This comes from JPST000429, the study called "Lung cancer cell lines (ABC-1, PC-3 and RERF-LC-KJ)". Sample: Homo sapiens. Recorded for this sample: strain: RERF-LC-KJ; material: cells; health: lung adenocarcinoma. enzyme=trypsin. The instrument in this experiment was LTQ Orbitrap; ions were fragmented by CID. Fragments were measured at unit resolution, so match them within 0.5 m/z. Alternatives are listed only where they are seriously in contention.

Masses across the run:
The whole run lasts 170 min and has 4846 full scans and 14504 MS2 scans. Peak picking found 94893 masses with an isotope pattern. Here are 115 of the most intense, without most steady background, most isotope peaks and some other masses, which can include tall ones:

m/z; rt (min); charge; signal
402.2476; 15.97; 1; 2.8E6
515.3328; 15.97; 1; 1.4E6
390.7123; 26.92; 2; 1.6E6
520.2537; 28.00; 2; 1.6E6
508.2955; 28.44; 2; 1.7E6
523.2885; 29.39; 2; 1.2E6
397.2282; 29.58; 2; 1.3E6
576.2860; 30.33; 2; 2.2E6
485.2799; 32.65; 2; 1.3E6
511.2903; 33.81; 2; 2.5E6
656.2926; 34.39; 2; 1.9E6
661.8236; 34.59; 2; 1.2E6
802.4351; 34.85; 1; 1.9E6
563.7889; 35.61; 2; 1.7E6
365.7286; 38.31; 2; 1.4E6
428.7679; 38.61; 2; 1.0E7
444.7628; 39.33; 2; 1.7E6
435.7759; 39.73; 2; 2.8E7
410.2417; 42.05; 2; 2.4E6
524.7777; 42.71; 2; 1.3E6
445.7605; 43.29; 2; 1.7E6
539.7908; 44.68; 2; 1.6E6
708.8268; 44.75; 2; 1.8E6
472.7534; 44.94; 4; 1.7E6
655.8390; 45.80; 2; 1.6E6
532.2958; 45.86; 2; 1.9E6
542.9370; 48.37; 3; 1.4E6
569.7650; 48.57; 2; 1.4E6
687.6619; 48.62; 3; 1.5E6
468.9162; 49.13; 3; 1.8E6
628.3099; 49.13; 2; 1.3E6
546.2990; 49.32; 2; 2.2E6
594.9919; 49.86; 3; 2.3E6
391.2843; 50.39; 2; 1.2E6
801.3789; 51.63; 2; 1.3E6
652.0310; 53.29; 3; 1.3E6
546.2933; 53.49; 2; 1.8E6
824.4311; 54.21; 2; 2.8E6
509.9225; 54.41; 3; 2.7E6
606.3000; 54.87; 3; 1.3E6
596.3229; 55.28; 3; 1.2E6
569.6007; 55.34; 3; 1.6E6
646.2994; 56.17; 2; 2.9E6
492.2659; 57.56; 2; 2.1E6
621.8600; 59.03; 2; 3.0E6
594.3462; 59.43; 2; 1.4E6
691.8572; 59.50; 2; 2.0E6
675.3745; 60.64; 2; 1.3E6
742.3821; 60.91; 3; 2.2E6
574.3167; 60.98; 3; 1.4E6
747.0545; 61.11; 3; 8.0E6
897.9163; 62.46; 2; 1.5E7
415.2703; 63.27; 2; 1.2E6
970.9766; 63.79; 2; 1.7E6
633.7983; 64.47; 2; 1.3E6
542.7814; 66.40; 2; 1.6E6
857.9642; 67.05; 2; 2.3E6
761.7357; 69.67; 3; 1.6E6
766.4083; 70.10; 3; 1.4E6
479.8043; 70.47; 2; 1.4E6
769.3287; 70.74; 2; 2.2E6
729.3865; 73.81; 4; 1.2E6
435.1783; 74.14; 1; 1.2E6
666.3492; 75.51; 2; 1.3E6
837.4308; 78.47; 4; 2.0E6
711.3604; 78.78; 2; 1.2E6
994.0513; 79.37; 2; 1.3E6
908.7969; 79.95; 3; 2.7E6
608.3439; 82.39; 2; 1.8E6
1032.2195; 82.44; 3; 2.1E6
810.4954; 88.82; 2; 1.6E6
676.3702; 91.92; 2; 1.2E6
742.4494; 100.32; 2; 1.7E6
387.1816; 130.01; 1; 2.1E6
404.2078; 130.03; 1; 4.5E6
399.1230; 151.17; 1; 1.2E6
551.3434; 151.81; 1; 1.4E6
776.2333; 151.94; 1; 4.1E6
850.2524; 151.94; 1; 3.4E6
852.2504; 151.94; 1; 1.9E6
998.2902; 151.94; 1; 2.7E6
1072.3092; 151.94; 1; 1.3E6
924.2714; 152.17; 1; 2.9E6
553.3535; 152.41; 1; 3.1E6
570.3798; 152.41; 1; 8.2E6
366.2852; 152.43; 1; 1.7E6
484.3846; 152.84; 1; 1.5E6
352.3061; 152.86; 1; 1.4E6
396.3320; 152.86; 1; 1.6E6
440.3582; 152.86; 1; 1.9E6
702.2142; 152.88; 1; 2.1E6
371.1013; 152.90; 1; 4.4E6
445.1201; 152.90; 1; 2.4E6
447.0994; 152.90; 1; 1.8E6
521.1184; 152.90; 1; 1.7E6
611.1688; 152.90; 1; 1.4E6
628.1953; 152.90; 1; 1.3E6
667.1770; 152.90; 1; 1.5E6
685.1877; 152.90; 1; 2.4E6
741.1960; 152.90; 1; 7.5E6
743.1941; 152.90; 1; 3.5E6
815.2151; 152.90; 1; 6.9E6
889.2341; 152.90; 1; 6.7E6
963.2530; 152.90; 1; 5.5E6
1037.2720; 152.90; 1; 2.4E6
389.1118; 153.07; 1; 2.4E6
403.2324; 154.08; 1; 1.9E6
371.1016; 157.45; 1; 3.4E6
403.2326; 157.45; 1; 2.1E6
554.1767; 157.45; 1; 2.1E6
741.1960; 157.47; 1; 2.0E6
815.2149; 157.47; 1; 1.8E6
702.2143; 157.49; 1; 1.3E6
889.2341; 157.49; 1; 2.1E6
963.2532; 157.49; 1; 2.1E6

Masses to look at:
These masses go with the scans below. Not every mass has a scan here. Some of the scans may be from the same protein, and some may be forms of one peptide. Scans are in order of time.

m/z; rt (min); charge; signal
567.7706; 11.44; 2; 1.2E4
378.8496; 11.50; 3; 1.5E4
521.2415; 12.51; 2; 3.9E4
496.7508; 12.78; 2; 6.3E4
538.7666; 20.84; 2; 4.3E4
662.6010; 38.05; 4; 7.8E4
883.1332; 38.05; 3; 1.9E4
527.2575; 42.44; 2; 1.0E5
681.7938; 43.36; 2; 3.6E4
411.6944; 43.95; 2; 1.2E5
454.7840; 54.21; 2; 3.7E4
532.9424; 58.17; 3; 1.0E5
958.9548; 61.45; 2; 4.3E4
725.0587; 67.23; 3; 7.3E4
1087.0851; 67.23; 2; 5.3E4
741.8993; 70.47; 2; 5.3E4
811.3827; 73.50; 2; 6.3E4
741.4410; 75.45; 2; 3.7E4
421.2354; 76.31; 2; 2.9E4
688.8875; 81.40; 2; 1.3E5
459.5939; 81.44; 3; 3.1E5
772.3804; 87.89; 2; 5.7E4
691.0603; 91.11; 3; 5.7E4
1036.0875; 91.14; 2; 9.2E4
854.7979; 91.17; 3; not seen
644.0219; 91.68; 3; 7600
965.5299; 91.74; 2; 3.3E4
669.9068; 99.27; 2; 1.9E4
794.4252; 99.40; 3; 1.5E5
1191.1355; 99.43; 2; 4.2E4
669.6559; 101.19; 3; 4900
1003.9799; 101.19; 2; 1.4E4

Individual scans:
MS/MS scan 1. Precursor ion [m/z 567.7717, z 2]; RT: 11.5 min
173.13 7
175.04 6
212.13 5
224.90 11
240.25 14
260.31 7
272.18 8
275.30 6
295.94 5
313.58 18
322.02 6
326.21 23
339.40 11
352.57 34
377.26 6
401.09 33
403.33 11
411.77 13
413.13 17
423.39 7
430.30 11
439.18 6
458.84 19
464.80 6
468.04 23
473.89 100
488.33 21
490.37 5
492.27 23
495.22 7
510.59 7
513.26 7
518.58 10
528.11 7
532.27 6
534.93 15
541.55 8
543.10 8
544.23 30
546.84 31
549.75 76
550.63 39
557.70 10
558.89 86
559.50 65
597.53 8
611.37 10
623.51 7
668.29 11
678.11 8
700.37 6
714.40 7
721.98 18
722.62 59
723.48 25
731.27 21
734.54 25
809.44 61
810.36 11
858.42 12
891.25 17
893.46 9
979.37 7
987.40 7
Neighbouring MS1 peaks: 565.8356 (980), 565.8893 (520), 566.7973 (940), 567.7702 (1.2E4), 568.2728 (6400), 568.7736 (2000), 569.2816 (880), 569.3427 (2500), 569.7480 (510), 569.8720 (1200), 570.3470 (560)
Assignments:
175.04 y1
401.09 y3
488.33 y4
722.62 y6
809.44 y7
473.89 y8^2
326.21 b3
413.13 b4
734.54 b7
492.27 b5-H2O
558.89 precursor-H2O^2
723.48 y6 iso1
810.36 y7 iso1
Sequence: STHSPHSPER - confident
Protein: Importin-4 (IPO4, Q8TEX9)

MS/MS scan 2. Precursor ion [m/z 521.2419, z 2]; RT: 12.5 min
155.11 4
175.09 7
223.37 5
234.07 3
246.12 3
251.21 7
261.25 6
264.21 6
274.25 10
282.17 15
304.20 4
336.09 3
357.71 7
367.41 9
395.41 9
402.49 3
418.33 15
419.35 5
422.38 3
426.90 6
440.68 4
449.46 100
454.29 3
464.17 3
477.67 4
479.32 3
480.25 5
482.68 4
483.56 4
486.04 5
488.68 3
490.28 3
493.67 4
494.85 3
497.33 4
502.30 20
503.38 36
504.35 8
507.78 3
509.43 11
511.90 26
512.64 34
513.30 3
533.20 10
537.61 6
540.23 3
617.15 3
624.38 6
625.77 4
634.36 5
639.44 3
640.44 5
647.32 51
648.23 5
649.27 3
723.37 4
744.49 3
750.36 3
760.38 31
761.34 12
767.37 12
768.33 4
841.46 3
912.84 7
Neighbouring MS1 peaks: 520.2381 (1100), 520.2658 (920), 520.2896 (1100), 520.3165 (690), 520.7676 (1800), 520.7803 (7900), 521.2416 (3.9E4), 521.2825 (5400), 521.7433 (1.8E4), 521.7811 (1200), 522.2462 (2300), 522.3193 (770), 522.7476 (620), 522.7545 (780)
Assignments:
175.09 y1
304.20 y2
418.33 y3
533.20 y4
647.32 y5
760.38 y6
449.46 y7^2
282.17 b3
395.41 b4
509.43 b5
624.38 b6
264.21 b3-H2O
512.64 precursor-H2O^2
419.35 y3 iso1
648.23 y5 iso1
761.34 y6 iso1
Sequence: SGHLNDNER - confident
Protein: Importin-9 (IPO9, Q96P70)

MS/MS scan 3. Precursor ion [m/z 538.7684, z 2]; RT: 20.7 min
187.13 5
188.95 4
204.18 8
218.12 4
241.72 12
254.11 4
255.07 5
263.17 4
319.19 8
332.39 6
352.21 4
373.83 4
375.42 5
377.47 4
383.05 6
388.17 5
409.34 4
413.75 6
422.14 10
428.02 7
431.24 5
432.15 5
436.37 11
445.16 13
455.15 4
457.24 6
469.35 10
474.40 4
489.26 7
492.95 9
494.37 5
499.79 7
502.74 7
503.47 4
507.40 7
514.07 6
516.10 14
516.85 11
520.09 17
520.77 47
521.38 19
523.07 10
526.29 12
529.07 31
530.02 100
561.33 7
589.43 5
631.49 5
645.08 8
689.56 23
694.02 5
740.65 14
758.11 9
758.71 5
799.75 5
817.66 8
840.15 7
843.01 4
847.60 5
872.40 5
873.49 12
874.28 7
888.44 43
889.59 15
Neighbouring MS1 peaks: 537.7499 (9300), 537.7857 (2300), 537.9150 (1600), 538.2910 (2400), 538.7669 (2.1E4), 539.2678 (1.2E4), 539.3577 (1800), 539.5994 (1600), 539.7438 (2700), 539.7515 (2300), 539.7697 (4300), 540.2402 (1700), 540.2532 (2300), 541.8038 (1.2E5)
Assignments:
204.18 y2
319.19 y3
561.33 y5
689.56 y6
888.44 y8
388.17 b4
516.10 b5
873.49 b8
187.13 y2-NH3
530.02 precursor-H2O^2
889.59 y8 iso1
Sequence: STAQQELDGK - confident
Protein: Coatomer subunit beta' (COPB2, P35606)

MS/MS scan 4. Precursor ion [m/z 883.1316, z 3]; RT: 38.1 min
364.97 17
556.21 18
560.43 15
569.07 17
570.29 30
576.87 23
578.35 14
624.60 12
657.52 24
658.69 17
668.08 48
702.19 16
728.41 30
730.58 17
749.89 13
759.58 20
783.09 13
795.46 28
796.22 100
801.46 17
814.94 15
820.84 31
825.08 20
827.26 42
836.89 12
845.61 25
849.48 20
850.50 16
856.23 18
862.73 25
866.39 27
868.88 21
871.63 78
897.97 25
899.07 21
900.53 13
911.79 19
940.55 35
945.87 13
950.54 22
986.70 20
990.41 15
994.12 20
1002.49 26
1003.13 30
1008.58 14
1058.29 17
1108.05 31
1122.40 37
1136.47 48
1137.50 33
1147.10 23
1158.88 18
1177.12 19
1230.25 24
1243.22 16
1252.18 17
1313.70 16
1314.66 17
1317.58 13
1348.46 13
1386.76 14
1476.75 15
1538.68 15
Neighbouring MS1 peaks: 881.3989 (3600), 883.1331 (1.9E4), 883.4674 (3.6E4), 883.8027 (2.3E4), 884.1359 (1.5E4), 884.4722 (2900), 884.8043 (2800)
Assignments:
570.29 y5
728.41 y7
364.97 y7^2
827.26 y8
940.55 y9
1136.47 y11
569.07 y11^2
668.08 y13^2
795.46 y16^2
945.87 y19^2
1002.49 y20^2
1230.25 y24^2
820.84 y24^3
578.35 b11^2
1313.70 b13
1108.05 b22^2
1158.88 b23^2
845.61 b17-H2O^2
657.52 b13^2 or y6
1137.50 y11 iso1
Sequence: STAQQELDGKPASPTPVIVASHTANK - confident
Protein: Coatomer subunit beta' (COPB2, P35606)

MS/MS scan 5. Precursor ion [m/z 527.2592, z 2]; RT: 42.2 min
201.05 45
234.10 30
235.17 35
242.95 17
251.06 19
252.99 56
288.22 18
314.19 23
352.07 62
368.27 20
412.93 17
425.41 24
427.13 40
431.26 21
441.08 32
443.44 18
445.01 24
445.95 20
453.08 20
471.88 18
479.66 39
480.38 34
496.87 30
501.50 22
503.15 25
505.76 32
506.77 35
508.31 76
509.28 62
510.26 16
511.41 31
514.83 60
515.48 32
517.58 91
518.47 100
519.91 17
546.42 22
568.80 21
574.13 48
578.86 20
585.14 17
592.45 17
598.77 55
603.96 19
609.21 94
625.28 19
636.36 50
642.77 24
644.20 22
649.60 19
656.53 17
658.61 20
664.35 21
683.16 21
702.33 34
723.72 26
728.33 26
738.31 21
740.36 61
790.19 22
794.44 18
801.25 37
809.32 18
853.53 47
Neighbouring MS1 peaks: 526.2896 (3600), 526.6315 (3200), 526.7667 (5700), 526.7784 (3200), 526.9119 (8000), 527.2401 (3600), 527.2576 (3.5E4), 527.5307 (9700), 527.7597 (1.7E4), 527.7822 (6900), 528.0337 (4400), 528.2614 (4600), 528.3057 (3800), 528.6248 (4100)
Assignments:
252.99 y2
352.07 y3
480.38 y4
609.21 y5
740.36 y6
853.53 y7
201.05 b2
314.19 b3
445.01 b4
574.13 b5
702.33 b6
801.25 b7
427.13 y7^2 or b4-H2O
518.47 precursor-H2O^2
Sequence: AELMEQVPH - confident
Protein: Serine/threonine-protein phosphatase 4 regulatory subunit 1 (PPP4R1, Q8TF05)

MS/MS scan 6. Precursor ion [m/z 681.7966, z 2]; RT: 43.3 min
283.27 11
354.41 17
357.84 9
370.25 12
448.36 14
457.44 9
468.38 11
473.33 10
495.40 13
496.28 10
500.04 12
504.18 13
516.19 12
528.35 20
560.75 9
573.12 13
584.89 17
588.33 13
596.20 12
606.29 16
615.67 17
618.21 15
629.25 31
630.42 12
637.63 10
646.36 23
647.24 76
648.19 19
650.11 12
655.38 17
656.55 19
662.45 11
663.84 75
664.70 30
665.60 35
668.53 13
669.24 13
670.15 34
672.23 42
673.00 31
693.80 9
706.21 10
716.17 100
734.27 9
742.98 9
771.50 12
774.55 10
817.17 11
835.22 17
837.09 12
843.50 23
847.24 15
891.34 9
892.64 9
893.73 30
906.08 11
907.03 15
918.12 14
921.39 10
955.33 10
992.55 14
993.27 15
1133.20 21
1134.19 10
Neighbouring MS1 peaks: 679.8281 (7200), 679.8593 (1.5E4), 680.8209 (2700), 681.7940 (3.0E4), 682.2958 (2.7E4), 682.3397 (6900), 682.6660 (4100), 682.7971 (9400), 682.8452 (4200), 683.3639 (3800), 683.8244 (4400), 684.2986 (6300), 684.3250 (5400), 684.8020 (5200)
Assignments:
370.25 y3
629.25 y6
716.17 y7
847.24 y8
918.12 y9
516.19 b5
647.24 b6
734.27 b7
835.22 b8
993.27 b10
817.17 b8-H2O
630.42 y6 iso1
648.19 b6 iso1
Sequence: ISEDAMSTASSTY - confident
Protein: Serine/threonine-protein phosphatase 4 regulatory subunit 1 (PPP4R1, Q8TF05)

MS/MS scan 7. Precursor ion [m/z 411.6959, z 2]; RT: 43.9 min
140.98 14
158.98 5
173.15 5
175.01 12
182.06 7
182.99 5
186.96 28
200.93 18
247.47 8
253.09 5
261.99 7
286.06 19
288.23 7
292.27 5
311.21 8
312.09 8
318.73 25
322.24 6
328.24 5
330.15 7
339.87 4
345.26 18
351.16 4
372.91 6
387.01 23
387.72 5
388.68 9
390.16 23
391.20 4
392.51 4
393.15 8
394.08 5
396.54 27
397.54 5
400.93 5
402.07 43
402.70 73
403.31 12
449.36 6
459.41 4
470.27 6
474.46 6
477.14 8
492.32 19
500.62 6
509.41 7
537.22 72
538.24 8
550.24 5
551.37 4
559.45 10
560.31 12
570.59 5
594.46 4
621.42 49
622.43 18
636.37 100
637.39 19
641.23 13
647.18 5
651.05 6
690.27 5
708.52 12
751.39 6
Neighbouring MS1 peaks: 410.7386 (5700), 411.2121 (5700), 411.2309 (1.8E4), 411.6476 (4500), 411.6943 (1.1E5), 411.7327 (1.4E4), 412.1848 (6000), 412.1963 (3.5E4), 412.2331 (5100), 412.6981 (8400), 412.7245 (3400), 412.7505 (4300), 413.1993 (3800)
Assignments:
182.06 y1
253.09 y2
390.16 y3
537.22 y4
636.37 y5
318.73 y5^2
751.39 y6
186.96 b2
286.06 b3
641.23 b6
158.98 a2
402.70 precursor-H2O^2
391.20 y3 iso1
538.24 y4 iso1
637.39 y5 iso1
Sequence: ADVFHAY - confident
Protein: Cullin-associated NEDD8-dissociated protein 1 (CAND1, Q86VP6)

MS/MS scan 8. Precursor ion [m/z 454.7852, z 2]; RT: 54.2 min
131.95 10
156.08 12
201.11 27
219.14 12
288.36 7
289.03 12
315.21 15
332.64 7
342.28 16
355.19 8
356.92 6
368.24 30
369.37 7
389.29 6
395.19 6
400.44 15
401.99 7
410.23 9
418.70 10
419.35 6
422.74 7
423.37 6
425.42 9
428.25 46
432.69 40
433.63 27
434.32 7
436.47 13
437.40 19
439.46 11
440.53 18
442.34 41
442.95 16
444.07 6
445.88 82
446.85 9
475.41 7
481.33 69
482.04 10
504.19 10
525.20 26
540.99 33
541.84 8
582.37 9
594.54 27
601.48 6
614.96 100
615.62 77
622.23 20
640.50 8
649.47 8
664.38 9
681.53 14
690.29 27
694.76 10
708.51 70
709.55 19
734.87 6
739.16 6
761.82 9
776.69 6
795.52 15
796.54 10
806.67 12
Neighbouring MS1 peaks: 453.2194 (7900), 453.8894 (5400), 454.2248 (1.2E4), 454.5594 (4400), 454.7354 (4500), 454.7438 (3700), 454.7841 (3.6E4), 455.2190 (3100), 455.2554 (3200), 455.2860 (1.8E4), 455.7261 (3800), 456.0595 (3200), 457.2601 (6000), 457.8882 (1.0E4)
Assignments:
156.08 y1
368.24 y3
481.33 y4
594.54 y5
708.51 y6
795.52 y7
201.11 b2
315.21 b3
428.25 b4
640.50 b6
389.29 y7-H2O^2
410.23 b4-H2O
445.88 precursor-H2O^2
369.37 y3 iso1
709.55 y6 iso1
Sequence: ISNLIVLH - probable
Protein: DNA replication licensing factor MCM6 (MCM6, Q14566) (or a close relative)

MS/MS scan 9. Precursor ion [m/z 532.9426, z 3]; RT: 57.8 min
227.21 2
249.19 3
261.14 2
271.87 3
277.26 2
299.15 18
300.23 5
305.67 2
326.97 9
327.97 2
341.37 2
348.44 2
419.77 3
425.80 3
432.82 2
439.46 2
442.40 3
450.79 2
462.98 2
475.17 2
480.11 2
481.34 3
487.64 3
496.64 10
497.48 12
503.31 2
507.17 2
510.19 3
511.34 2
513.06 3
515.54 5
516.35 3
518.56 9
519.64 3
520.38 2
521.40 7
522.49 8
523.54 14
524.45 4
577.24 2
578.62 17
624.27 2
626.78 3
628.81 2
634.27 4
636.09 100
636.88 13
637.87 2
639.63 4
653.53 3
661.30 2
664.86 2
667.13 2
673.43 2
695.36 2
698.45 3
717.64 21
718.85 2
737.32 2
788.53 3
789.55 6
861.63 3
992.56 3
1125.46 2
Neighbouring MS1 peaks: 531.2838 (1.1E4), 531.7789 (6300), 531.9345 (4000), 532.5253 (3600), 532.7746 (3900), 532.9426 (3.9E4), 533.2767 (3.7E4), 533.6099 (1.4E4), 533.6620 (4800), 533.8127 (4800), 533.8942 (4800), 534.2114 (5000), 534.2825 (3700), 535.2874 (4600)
Assignments:
624.27 y5
695.36 y6
992.56 y9
496.64 y9^2
578.62 y10^2
636.09 y11^2
717.64 y12^2
326.97 b2
299.15 a2
Sequence: YYDYPSIAHLVQK - confident
Protein: Integrin beta-1 (ITGB1, P05556)

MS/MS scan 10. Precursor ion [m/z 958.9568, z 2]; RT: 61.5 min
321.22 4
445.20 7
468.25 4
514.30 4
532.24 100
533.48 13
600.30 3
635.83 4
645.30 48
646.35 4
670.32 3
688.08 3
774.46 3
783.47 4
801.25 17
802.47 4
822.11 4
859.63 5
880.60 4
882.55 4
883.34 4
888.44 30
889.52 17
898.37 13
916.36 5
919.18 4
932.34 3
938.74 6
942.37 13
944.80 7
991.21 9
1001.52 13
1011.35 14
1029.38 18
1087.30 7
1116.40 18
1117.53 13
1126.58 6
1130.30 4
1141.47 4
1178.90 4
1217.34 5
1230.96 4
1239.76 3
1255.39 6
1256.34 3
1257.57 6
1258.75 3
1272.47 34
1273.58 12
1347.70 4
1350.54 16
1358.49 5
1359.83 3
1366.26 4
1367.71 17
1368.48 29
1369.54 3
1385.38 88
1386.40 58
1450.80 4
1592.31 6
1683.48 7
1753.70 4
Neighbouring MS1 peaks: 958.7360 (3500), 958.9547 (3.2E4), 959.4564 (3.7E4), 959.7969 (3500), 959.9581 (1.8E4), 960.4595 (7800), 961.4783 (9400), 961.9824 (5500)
Assignments:
321.22 y2
532.24 y4
645.30 y5
774.46 y6
888.44 y7
1001.52 y8
1116.40 y9
1358.49 y11
688.08 b6
801.25 b7
916.36 b8
1029.38 b9
1272.47 b11
1385.38 b12
514.30 y4-H2O
670.32 b6-H2O
783.47 b7-H2O
898.37 b8-H2O
1011.35 b9-H2O
1126.58 b10-NH3
1255.39 b11-NH3
1367.71 b12-H2O
1368.48 b12-NH3
1753.70 b15-NH3
646.35 y5 iso1
889.52 y7 iso1
1117.53 y9 iso1
1256.34 b11-NH3 iso1
1273.58 b11 iso1
1369.54 b12-NH3 iso1
1386.40 b12 iso1
Sequence: SDLQDELDINELPNC[+71.0371]K - probable
Protein: Serine/threonine-protein phosphatase 4 regulatory subunit 1 (PPP4R1, Q8TF05)

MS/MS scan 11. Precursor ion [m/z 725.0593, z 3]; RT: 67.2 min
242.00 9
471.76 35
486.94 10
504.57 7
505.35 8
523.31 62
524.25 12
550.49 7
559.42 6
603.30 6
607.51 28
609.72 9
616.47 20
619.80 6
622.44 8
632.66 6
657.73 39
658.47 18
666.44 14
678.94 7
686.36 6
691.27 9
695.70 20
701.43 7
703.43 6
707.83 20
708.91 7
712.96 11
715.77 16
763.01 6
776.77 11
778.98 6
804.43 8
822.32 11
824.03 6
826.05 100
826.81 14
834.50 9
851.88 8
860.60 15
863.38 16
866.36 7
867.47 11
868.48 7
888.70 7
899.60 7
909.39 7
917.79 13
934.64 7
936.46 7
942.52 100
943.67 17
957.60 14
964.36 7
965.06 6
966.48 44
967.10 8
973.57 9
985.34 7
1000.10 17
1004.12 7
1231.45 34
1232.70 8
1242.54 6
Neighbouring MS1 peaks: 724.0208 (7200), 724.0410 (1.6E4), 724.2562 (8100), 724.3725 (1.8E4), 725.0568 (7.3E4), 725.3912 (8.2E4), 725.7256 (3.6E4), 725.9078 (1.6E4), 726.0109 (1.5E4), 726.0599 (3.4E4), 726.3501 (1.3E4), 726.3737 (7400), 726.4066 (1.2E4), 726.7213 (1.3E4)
Assignments:
942.52 y8
471.76 y8^2
826.05 y15^2
966.48 y18^2
242.00 b2
1231.45 b12
616.47 b12^2
1000.10 b19^2
619.80 y11-H2O^2
957.60 y18-H2O^2
505.35 b5-H2O
899.60 b9-H2O
607.51 b12-H2O^2
523.31 b5 or b10^2
917.79 y17^2 or b9
943.67 y8 iso1
Sequence: LQPALPPEAQSVPELEEVAR - probable
Protein: RelA-associated inhibitor (PPP1R13L, Q8WUF5)

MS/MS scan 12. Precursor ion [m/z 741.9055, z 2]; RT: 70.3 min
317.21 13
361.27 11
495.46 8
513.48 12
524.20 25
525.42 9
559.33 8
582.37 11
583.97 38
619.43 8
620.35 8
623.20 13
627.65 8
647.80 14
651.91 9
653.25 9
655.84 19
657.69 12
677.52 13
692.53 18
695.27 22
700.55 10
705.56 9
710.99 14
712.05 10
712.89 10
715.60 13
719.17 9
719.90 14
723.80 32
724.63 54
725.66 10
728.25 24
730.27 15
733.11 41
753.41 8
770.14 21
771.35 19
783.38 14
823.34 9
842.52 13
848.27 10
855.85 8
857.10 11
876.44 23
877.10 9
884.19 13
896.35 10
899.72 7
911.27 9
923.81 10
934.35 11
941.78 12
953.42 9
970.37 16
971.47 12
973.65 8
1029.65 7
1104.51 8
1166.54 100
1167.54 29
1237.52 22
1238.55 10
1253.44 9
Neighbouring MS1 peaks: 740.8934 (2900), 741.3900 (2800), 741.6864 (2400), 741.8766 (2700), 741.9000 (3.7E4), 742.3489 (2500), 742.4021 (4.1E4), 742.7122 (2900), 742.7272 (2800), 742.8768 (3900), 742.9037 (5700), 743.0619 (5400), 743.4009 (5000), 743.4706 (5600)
Assignments:
524.20 y4
623.20 y5
970.37 y8
1166.54 y10
583.97 y10^2
1253.44 y11
627.65 y11^2
655.84 y12^2
1237.52 b12
953.42 y8-NH3
695.27 b8-H2O
1104.51 b11-H2O
733.11 precursor-H2O^2
971.47 y8 iso1
1167.54 y10 iso1
1238.55 b12 iso1
Sequence: ATGSPVSIFVYDVK - confident
Protein: N-terminal kinase-like protein (SCYL1, Q96KG9)

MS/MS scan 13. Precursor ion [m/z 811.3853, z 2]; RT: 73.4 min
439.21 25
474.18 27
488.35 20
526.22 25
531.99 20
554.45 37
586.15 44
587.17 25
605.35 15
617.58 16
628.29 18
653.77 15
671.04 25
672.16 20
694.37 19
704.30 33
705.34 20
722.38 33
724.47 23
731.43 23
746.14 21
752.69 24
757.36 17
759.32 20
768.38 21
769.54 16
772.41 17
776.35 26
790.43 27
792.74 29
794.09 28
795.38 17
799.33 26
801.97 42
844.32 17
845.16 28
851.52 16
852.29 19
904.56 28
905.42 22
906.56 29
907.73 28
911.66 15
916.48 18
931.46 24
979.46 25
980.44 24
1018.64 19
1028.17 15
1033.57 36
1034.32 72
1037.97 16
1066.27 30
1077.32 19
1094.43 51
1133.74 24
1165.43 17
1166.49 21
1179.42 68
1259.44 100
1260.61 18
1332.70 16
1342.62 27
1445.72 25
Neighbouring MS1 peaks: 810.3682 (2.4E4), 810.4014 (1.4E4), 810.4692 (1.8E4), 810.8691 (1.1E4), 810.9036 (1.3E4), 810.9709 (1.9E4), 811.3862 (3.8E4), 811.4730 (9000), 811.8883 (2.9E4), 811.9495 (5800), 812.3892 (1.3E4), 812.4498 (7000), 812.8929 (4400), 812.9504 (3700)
Assignments:
772.41 y7
1259.44 y12
722.38 b6
979.46 b9
1066.27 b10
1179.42 b11
1342.62 b12
704.30 b6-H2O
694.37 a6 or y13^2
801.97 precursor-H2O^2
1260.61 y12 iso1
Sequence: SFKPDFGAESIYGGF - confident
Protein: Coatomer subunit beta' (COPB2, P35606)

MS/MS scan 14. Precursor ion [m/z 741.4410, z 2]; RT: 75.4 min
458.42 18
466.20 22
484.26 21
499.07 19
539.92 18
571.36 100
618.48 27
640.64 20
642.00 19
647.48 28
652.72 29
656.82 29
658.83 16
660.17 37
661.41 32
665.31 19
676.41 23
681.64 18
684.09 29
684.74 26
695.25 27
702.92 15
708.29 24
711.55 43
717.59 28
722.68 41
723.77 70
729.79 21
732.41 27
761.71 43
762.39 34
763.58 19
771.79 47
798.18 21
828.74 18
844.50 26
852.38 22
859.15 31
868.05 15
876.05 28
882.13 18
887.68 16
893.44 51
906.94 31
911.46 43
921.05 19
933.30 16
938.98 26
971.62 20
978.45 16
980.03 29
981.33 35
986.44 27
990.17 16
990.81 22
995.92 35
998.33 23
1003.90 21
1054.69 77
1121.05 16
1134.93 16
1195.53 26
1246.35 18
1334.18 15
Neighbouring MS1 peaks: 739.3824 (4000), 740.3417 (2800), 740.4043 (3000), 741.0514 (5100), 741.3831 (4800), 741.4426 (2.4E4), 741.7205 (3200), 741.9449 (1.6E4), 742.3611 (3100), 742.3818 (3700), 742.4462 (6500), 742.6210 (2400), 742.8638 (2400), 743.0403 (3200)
Assignments:
571.36 y5
771.79 y7
971.62 y9
711.55 b7
911.46 b9
732.41 precursor-H2O^2
Sequence: ILNGLTVSIPGLER - unlikely
Protein: Coatomer subunit gamma-1 (COPG1, Q9Y678), if the peptide is right

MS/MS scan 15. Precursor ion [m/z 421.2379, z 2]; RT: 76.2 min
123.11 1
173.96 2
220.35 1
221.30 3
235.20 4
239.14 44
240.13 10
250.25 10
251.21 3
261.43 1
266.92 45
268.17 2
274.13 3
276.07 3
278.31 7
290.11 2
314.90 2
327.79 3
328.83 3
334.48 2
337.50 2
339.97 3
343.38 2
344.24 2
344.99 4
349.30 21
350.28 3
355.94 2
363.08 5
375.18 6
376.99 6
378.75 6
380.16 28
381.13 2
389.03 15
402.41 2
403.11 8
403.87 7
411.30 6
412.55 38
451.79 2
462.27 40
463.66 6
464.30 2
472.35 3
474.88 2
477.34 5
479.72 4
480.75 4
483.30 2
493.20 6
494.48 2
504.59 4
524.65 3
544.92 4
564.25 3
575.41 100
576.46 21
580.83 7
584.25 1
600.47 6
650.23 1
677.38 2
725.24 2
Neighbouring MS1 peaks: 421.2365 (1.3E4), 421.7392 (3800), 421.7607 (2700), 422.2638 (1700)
Assignments:
266.92 y2
380.16 y3
493.20 y4
235.20 b2
349.30 b3
462.27 b4
575.41 b5
412.55 precursor-H2O^2
350.28 b3 iso1
381.13 y3 iso1
576.46 b5 iso1
Sequence: HPNIITF - likely
Protein: Mitogen-activated protein kinase kinase kinase 12 (MAP3K12, Q12852), if the peptide is right

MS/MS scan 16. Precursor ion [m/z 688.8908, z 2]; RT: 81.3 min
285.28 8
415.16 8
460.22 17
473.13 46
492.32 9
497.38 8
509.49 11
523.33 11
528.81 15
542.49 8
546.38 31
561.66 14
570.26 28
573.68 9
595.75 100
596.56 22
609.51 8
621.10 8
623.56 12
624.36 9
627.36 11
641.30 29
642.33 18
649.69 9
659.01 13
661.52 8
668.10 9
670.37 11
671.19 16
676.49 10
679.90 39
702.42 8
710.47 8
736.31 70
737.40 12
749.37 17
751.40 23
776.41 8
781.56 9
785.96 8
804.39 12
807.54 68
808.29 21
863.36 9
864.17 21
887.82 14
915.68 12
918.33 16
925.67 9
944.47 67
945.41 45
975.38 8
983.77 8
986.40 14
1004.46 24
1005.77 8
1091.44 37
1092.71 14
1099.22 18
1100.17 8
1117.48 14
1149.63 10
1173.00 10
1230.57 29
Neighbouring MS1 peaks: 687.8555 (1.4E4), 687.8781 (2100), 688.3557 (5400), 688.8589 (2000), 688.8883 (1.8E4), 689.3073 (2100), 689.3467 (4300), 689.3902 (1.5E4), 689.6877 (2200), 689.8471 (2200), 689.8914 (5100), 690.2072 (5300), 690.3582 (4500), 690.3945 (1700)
Relative to scan 7, this peptide measures about 554.39 Da heavier. Recurring here: scan 7's b6. Shifted by that mass, divided by the ion's charge: that scan's y1 to 736.31 (y6 here), y2 to 807.54 (y7 here), y3 to 944.47 (y8 here), y4 to 1091.44 (y9 here), y5^2 to 595.75 (y10^2 here).
Assignments:
460.22 y4
736.31 y6
807.54 y7
944.47 y8
473.13 y8^2
1091.44 y9
546.38 y9^2
595.75 y10^2
570.26 b5
641.30 b6
804.39 b7
1004.46 b9
1117.48 b10
1230.57 b11
415.16 b4-H2O
986.40 b9-H2O
776.41 a7
679.90 precursor-H2O^2
737.40 y6 iso1
945.41 y8 iso1
Sequence: ADVFHAYLSLLK - confident
Protein: Cullin-associated NEDD8-dissociated protein 1 (CAND1, Q86VP6)

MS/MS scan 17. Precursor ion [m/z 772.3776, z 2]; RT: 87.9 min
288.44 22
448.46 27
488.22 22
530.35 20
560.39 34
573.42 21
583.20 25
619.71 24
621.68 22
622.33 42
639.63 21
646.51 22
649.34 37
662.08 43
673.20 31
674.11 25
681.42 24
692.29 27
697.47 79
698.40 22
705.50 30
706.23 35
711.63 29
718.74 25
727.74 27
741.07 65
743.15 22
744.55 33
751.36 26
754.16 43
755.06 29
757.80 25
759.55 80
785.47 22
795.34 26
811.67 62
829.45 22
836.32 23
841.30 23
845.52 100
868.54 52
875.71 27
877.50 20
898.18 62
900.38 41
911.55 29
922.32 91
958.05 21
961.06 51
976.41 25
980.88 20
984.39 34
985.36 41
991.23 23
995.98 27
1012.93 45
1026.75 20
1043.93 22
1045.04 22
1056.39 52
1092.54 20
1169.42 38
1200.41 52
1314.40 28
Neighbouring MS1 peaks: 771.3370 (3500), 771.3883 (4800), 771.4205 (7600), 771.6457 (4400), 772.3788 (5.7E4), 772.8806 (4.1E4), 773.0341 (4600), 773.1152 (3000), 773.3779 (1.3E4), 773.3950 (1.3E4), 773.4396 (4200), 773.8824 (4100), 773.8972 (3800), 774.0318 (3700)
Assignments:
622.33 y5
785.47 y6
898.18 y7
985.36 y8
1056.39 y9
1169.42 y10
488.22 b4
759.55 b7
922.32 b8
1200.41 b10
1314.40 b11
Sequence: FNIIASLYDYNPN - confident
Protein: Eukaryotic translation initiation factor 3 subunit C (EIF3C, Q99613) (or a close relative)

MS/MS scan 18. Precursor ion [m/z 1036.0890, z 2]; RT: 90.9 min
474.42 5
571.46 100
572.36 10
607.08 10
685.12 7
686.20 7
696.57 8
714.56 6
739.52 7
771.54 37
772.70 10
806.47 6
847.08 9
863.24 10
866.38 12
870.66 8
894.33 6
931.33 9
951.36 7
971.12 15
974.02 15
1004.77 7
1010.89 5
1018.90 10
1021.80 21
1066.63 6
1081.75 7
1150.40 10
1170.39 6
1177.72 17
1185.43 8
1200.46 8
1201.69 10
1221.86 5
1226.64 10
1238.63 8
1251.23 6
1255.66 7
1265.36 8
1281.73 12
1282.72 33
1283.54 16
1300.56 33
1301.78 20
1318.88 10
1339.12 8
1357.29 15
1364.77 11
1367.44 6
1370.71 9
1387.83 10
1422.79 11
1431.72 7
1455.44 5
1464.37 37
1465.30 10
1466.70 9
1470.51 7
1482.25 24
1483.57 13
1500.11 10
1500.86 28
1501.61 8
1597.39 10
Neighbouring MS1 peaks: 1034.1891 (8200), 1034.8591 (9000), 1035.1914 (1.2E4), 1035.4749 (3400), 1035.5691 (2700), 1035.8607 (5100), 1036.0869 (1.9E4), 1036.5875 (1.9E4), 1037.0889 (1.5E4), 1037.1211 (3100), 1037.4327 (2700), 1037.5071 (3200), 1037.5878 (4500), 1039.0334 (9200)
Assignments:
474.42 y4
571.46 y5
771.54 y7
870.66 y8
1255.66 y12
685.12 y13^2
1201.69 b12
1300.56 b13
1387.83 b14
1500.86 b15
1066.63 y10-H2O
1282.72 b13-H2O
1370.71 b14-NH3
772.70 y7 iso1
1283.54 b13-H2O iso1
Sequence: ALNAGYILNGLTVSIPGLER - probable
Protein: Coatomer subunit gamma-1 (COPG1, Q9Y678)

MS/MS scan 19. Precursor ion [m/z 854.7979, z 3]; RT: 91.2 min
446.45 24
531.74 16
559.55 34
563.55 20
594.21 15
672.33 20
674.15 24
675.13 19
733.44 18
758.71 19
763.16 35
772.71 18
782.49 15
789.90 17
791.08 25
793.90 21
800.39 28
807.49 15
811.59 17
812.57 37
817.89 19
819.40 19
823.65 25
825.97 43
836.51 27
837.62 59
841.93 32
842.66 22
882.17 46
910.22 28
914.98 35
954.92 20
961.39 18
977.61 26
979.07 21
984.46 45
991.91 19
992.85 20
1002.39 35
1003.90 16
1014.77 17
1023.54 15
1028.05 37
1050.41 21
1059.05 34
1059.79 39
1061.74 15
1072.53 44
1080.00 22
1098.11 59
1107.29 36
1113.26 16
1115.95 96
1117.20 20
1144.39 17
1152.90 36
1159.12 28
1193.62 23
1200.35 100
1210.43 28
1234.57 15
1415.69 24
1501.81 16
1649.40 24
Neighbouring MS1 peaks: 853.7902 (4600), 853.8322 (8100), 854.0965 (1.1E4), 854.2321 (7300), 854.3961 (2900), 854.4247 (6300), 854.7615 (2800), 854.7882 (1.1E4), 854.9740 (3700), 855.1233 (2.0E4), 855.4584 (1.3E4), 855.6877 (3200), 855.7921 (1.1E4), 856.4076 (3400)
Assignments:
446.45 y4
559.55 y5
672.33 y6
1061.74 y9
882.17 y16^2
1080.00 y20^2
1144.39 y21^2
800.39 b8
1501.81 b15
1059.05 b20^2
1115.95 b21^2
1159.12 b22^2
979.07 y18-H2O^2
782.49 b8-H2O
984.46 b10-H2O
1002.39 b10 or b19^2
Sequence: SSTQSPLVDSATQQAFQNLLLSVK - likely
Protein: Epiplakin (EPPK1, P58107), if the peptide is right

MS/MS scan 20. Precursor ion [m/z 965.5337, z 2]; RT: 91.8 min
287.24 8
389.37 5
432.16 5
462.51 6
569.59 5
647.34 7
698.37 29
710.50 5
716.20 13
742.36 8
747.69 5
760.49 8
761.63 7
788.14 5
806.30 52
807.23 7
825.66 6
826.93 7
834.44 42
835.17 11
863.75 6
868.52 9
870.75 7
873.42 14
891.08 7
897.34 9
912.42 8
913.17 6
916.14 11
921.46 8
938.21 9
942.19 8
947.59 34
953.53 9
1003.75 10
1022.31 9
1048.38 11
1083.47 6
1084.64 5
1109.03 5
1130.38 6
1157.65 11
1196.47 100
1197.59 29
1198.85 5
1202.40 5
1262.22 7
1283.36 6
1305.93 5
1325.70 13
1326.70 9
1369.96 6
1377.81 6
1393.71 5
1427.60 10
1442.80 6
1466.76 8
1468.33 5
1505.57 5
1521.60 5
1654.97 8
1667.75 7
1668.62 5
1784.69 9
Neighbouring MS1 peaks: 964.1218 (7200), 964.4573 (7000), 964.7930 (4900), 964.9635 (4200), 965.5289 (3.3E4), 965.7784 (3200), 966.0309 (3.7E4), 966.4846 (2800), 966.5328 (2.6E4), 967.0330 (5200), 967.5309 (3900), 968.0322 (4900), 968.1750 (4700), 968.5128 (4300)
Assignments:
647.34 y5
760.49 y6
873.42 y7
1196.47 y10
1325.70 y11
806.30 y14^2
1667.75 y15
834.44 y15^2
916.14 y16^2
1654.97 b15
742.36 y6-H2O
716.20 b7-H2O
1197.59 y10 iso1
1326.70 y11 iso1
1668.62 y15 iso1
Sequence: VYGPSTEPLLLLEEIEK - confident
Protein: NEDD4-binding protein 1 (N4BP1, O75113)

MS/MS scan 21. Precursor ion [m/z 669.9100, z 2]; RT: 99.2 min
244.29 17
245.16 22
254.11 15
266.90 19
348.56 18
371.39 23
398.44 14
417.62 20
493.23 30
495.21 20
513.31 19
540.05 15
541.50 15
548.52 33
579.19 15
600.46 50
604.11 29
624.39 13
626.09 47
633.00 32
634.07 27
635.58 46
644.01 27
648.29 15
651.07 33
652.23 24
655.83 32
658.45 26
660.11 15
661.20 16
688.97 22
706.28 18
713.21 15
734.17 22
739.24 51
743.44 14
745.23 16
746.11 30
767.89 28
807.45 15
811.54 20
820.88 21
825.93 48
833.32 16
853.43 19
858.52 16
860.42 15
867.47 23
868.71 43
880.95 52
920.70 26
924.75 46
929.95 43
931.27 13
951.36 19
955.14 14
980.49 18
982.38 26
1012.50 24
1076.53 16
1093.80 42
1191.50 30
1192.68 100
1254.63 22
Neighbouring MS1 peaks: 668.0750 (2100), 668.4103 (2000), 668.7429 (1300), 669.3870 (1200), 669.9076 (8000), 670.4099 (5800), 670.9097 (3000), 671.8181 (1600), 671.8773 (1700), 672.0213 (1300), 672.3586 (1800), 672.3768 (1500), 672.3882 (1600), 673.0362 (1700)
Assignments:
600.46 y5
713.21 y6
513.31 b5
626.09 b6
739.24 b7
867.47 b8
980.49 b9
1093.80 b10
1192.68 b11
254.11 b3-NH3
495.21 b5-H2O
1076.53 b10-NH3
661.20 precursor-H2O^2
Sequence: AAQIELLQLLVQ - confident
Protein: Eukaryotic translation initiation factor 3 subunit C (EIF3C, Q99613) (or a close relative)

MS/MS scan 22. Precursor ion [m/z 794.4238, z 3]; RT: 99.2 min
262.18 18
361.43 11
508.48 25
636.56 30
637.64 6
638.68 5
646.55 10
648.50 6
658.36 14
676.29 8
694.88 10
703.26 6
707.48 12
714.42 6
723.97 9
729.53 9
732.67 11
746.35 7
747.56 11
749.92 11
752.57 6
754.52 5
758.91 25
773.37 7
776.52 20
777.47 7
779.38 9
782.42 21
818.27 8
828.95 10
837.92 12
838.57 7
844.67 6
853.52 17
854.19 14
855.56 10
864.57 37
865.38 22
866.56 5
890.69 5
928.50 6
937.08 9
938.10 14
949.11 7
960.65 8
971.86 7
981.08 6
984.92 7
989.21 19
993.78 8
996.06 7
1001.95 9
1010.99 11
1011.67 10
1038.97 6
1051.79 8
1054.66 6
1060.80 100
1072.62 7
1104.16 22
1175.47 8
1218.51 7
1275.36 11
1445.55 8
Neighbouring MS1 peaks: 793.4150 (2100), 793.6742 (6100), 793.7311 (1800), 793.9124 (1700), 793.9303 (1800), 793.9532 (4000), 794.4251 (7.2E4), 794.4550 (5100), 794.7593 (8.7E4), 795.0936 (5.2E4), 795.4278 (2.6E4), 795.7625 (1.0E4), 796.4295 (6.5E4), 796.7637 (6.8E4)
Assignments:
262.18 y2
361.43 y3
508.48 y4
636.56 y5
707.48 y6
993.78 y10
646.55 y13^2
703.26 y14^2
818.27 y16^2
853.52 y17^2
960.65 y19^2
989.21 y20^2
1038.97 y21^2
676.29 b7
747.56 b8
758.91 b16^2
837.92 b18^2
1010.99 b21^2
1060.80 b22^2
1104.16 b23^2
776.52 y7-H2O
844.67 y17-H2O^2
658.36 b7-H2O
729.53 b8-H2O
1072.62 b11-H2O
714.42 b15-H2O^2
749.92 b16-H2O^2
828.95 b18-H2O^2
864.57 b19-H2O^2
928.50 b20-H2O^2
1051.79 b22-H2O^2
648.50 a7
637.64 y5 iso1
Sequence: SFAVGTLAETIQGLGAASAQFVSR - confident
Protein: Importin-4 (IPO4, Q8TEX9)

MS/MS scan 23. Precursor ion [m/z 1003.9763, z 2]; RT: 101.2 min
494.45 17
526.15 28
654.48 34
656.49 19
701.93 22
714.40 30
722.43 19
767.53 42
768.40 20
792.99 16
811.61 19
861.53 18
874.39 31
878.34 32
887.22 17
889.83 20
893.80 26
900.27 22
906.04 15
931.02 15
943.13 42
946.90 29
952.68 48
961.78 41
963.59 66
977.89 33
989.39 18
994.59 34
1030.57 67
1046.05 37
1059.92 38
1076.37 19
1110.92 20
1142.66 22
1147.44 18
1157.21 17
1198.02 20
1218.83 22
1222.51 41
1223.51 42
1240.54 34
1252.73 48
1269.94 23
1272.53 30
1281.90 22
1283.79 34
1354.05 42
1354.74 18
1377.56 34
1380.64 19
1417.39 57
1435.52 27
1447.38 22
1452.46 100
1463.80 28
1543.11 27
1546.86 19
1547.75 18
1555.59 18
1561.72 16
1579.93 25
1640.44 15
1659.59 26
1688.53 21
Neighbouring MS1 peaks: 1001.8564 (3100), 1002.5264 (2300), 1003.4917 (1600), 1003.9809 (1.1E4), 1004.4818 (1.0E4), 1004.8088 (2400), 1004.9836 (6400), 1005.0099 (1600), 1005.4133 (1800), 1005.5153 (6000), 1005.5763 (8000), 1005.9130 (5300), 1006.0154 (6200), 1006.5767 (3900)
Assignments:
654.48 y5
767.53 y6
994.59 y8
1546.86 y12
1240.54 b10
1452.46 b12
1222.51 b10-H2O
1435.52 b12-NH3
768.40 y6 iso1
1547.75 y12 iso1
Sequence: ETTEEMEYNILVNFFK - probable
Protein: NEDD4-binding protein 1 (N4BP1, O75113)

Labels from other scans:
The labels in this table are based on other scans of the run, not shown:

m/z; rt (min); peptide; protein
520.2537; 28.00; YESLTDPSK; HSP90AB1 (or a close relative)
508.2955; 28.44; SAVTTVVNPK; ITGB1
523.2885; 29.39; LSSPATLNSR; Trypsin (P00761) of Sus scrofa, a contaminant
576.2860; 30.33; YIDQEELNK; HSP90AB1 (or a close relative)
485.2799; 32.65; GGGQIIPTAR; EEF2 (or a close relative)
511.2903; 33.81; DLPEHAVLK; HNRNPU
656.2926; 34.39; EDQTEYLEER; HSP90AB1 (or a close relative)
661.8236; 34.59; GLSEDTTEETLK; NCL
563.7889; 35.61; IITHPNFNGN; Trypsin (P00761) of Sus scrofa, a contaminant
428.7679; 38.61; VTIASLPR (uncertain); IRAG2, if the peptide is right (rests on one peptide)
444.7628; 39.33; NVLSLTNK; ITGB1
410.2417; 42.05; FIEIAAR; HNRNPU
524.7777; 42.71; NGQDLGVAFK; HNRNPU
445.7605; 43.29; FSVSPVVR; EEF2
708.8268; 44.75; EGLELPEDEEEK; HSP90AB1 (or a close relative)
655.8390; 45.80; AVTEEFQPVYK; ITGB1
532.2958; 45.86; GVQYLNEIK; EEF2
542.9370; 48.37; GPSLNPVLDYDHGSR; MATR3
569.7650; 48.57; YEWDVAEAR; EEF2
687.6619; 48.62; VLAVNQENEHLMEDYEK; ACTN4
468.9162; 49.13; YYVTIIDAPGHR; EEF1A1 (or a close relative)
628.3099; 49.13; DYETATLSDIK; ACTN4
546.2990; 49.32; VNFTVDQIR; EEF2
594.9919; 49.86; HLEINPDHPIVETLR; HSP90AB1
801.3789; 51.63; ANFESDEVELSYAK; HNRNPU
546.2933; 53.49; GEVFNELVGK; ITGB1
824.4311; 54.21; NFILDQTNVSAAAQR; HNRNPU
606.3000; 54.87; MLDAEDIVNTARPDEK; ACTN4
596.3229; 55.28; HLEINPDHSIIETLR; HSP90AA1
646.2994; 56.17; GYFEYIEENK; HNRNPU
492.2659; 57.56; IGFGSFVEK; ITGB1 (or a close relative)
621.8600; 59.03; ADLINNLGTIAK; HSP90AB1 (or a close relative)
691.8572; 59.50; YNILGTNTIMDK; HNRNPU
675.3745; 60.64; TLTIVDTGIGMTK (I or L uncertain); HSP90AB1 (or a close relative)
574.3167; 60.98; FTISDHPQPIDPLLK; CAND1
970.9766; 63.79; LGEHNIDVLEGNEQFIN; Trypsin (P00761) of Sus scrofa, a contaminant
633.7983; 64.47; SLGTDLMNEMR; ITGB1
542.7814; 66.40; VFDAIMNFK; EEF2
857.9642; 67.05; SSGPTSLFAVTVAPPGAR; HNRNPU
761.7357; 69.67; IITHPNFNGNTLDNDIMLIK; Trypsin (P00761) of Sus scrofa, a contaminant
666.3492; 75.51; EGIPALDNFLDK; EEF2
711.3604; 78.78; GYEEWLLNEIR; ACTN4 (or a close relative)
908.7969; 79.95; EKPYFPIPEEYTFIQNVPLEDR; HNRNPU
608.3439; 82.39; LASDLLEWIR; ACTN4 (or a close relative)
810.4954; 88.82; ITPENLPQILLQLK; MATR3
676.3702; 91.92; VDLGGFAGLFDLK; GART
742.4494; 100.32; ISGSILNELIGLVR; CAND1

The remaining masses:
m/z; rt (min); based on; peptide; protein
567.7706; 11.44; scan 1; STHSPHSPER; IPO4
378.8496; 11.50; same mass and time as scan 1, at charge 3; STHSPHSPER; IPO4
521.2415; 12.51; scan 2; SGHLNDNER; IPO9
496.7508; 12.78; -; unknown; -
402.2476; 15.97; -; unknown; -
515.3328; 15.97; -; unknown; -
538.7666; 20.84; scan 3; STAQQELDGK; COPB2
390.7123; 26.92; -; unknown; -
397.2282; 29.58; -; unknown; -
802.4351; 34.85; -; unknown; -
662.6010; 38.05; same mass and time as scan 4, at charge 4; STAQQELDGKPASPTPVIVASHTANK; COPB2
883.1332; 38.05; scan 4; STAQQELDGKPASPTPVIVASHTANK; COPB2
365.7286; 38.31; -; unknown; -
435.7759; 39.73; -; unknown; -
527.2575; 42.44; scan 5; AELMEQVPH; PPP4R1
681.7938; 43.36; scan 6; ISEDAMSTASSTY; PPP4R1
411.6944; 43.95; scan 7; ADVFHAY; CAND1
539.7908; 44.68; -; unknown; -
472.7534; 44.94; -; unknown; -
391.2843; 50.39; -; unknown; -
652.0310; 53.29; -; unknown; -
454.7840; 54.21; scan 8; ISNLIVLH; MCM6 (or a close relative)
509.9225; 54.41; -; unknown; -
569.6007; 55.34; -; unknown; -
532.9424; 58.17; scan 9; YYDYPSIAHLVQK; ITGB1
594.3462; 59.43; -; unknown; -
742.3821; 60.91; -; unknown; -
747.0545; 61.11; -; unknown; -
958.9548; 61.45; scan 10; SDLQDELDINELPNC[+71.0371]K; PPP4R1
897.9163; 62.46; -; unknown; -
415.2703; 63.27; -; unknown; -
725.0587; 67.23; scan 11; LQPALPPEAQSVPELEEVAR; PPP1R13L
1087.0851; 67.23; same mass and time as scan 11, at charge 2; LQPALPPEAQSVPELEEVAR; PPP1R13L
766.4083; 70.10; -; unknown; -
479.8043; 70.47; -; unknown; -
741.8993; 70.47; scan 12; ATGSPVSIFVYDVK; SCYL1
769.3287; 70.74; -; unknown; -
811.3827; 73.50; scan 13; SFKPDFGAESIYGGF; COPB2
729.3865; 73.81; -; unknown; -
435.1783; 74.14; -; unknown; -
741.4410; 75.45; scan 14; ILNGLTVSIPGLER (only a guess); COPG1, if the peptide is right
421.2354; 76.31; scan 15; HPNIITF (uncertain); MAP3K12, if the peptide is right
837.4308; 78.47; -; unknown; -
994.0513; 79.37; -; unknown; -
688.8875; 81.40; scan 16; ADVFHAYLSLLK; CAND1
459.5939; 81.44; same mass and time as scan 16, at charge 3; ADVFHAYLSLLK; CAND1
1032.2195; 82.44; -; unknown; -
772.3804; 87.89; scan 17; FNIIASLYDYNPN; EIF3C (or a close relative)
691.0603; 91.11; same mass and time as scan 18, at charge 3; ALNAGYILNGLTVSIPGLER; COPG1
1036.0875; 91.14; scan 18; ALNAGYILNGLTVSIPGLER; COPG1
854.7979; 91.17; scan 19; SSTQSPLVDSATQQAFQNLLLSVK (uncertain); EPPK1, if the peptide is right
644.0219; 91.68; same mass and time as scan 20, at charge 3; VYGPSTEPLLLLEEIEK; N4BP1
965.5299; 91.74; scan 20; VYGPSTEPLLLLEEIEK; N4BP1
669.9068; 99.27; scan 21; AAQIELLQLLVQ; EIF3C (or a close relative)
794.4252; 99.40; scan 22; SFAVGTLAETIQGLGAASAQFVSR; IPO4
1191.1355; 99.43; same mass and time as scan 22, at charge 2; SFAVGTLAETIQGLGAASAQFVSR; IPO4
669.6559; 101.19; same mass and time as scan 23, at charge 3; ETTEEMEYNILVNFFK; N4BP1
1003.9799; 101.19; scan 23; ETTEEMEYNILVNFFK; N4BP1
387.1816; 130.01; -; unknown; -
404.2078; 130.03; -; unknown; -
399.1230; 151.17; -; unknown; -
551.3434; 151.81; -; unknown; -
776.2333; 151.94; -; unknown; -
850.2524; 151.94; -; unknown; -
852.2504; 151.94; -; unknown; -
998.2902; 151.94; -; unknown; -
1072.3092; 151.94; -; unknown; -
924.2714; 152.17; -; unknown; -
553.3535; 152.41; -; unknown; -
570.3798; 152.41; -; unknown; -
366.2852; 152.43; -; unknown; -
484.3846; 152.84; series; probably a PEG-type polymer or detergent, in a series with steps of C2H4O; -
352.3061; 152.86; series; probably a PEG-type polymer or detergent, in a series with steps of C2H4O; -
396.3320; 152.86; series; probably a PEG-type polymer or detergent, in a series with steps of C2H4O; -
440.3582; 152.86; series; probably a PEG-type polymer or detergent, in a series with steps of C2H4O; -
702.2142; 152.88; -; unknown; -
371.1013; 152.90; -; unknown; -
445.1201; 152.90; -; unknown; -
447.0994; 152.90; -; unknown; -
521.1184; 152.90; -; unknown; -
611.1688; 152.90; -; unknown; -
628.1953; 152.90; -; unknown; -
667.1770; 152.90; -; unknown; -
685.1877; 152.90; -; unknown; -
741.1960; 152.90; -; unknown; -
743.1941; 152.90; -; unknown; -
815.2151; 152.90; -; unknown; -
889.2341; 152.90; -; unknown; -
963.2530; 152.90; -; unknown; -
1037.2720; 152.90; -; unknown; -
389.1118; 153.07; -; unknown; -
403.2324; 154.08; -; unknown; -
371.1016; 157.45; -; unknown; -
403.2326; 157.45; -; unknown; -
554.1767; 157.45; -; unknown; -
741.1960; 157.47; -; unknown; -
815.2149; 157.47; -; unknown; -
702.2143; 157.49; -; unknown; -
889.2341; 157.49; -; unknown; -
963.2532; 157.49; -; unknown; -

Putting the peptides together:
- Scans 1 and 22: 2 peptides of Importin-4 (IPO4, Q8TEX9). These scans cover residues 126-135 and 876-899 of its 1081 residues.
- Scans 3, 4 and 13: 3 peptides of Coatomer subunit beta' (COPB2, P35606). These scans cover residues 423-437 and 847-872 of its 906 residues.
- Scans 5, 6 and 10: 3 peptides of Serine/threonine-protein phosphatase 4 regulatory subunit 1 (PPP4R1, Q8TF05). These scans cover residues 104-112, 552-567 and 938-950 of its 950 residues.
- Scans 7 and 16: 2 peptides of Cullin-associated NEDD8-dissociated protein 1 (CAND1, Q86VP6). These scans cover residues 392-403 of its 1230 residues.
- Scans 17 and 21: 2 peptides of Eukaryotic translation initiation factor 3 subunit C (EIF3C, Q99613). These scans cover residues 348-359 and 376-388 of its 913 residues. Each could also come from a close relative.
- Scans 20 and 23: 2 peptides of NEDD4-binding protein 1 (N4BP1, O75113). These scans cover residues 340-355 and 370-386 of its 896 residues.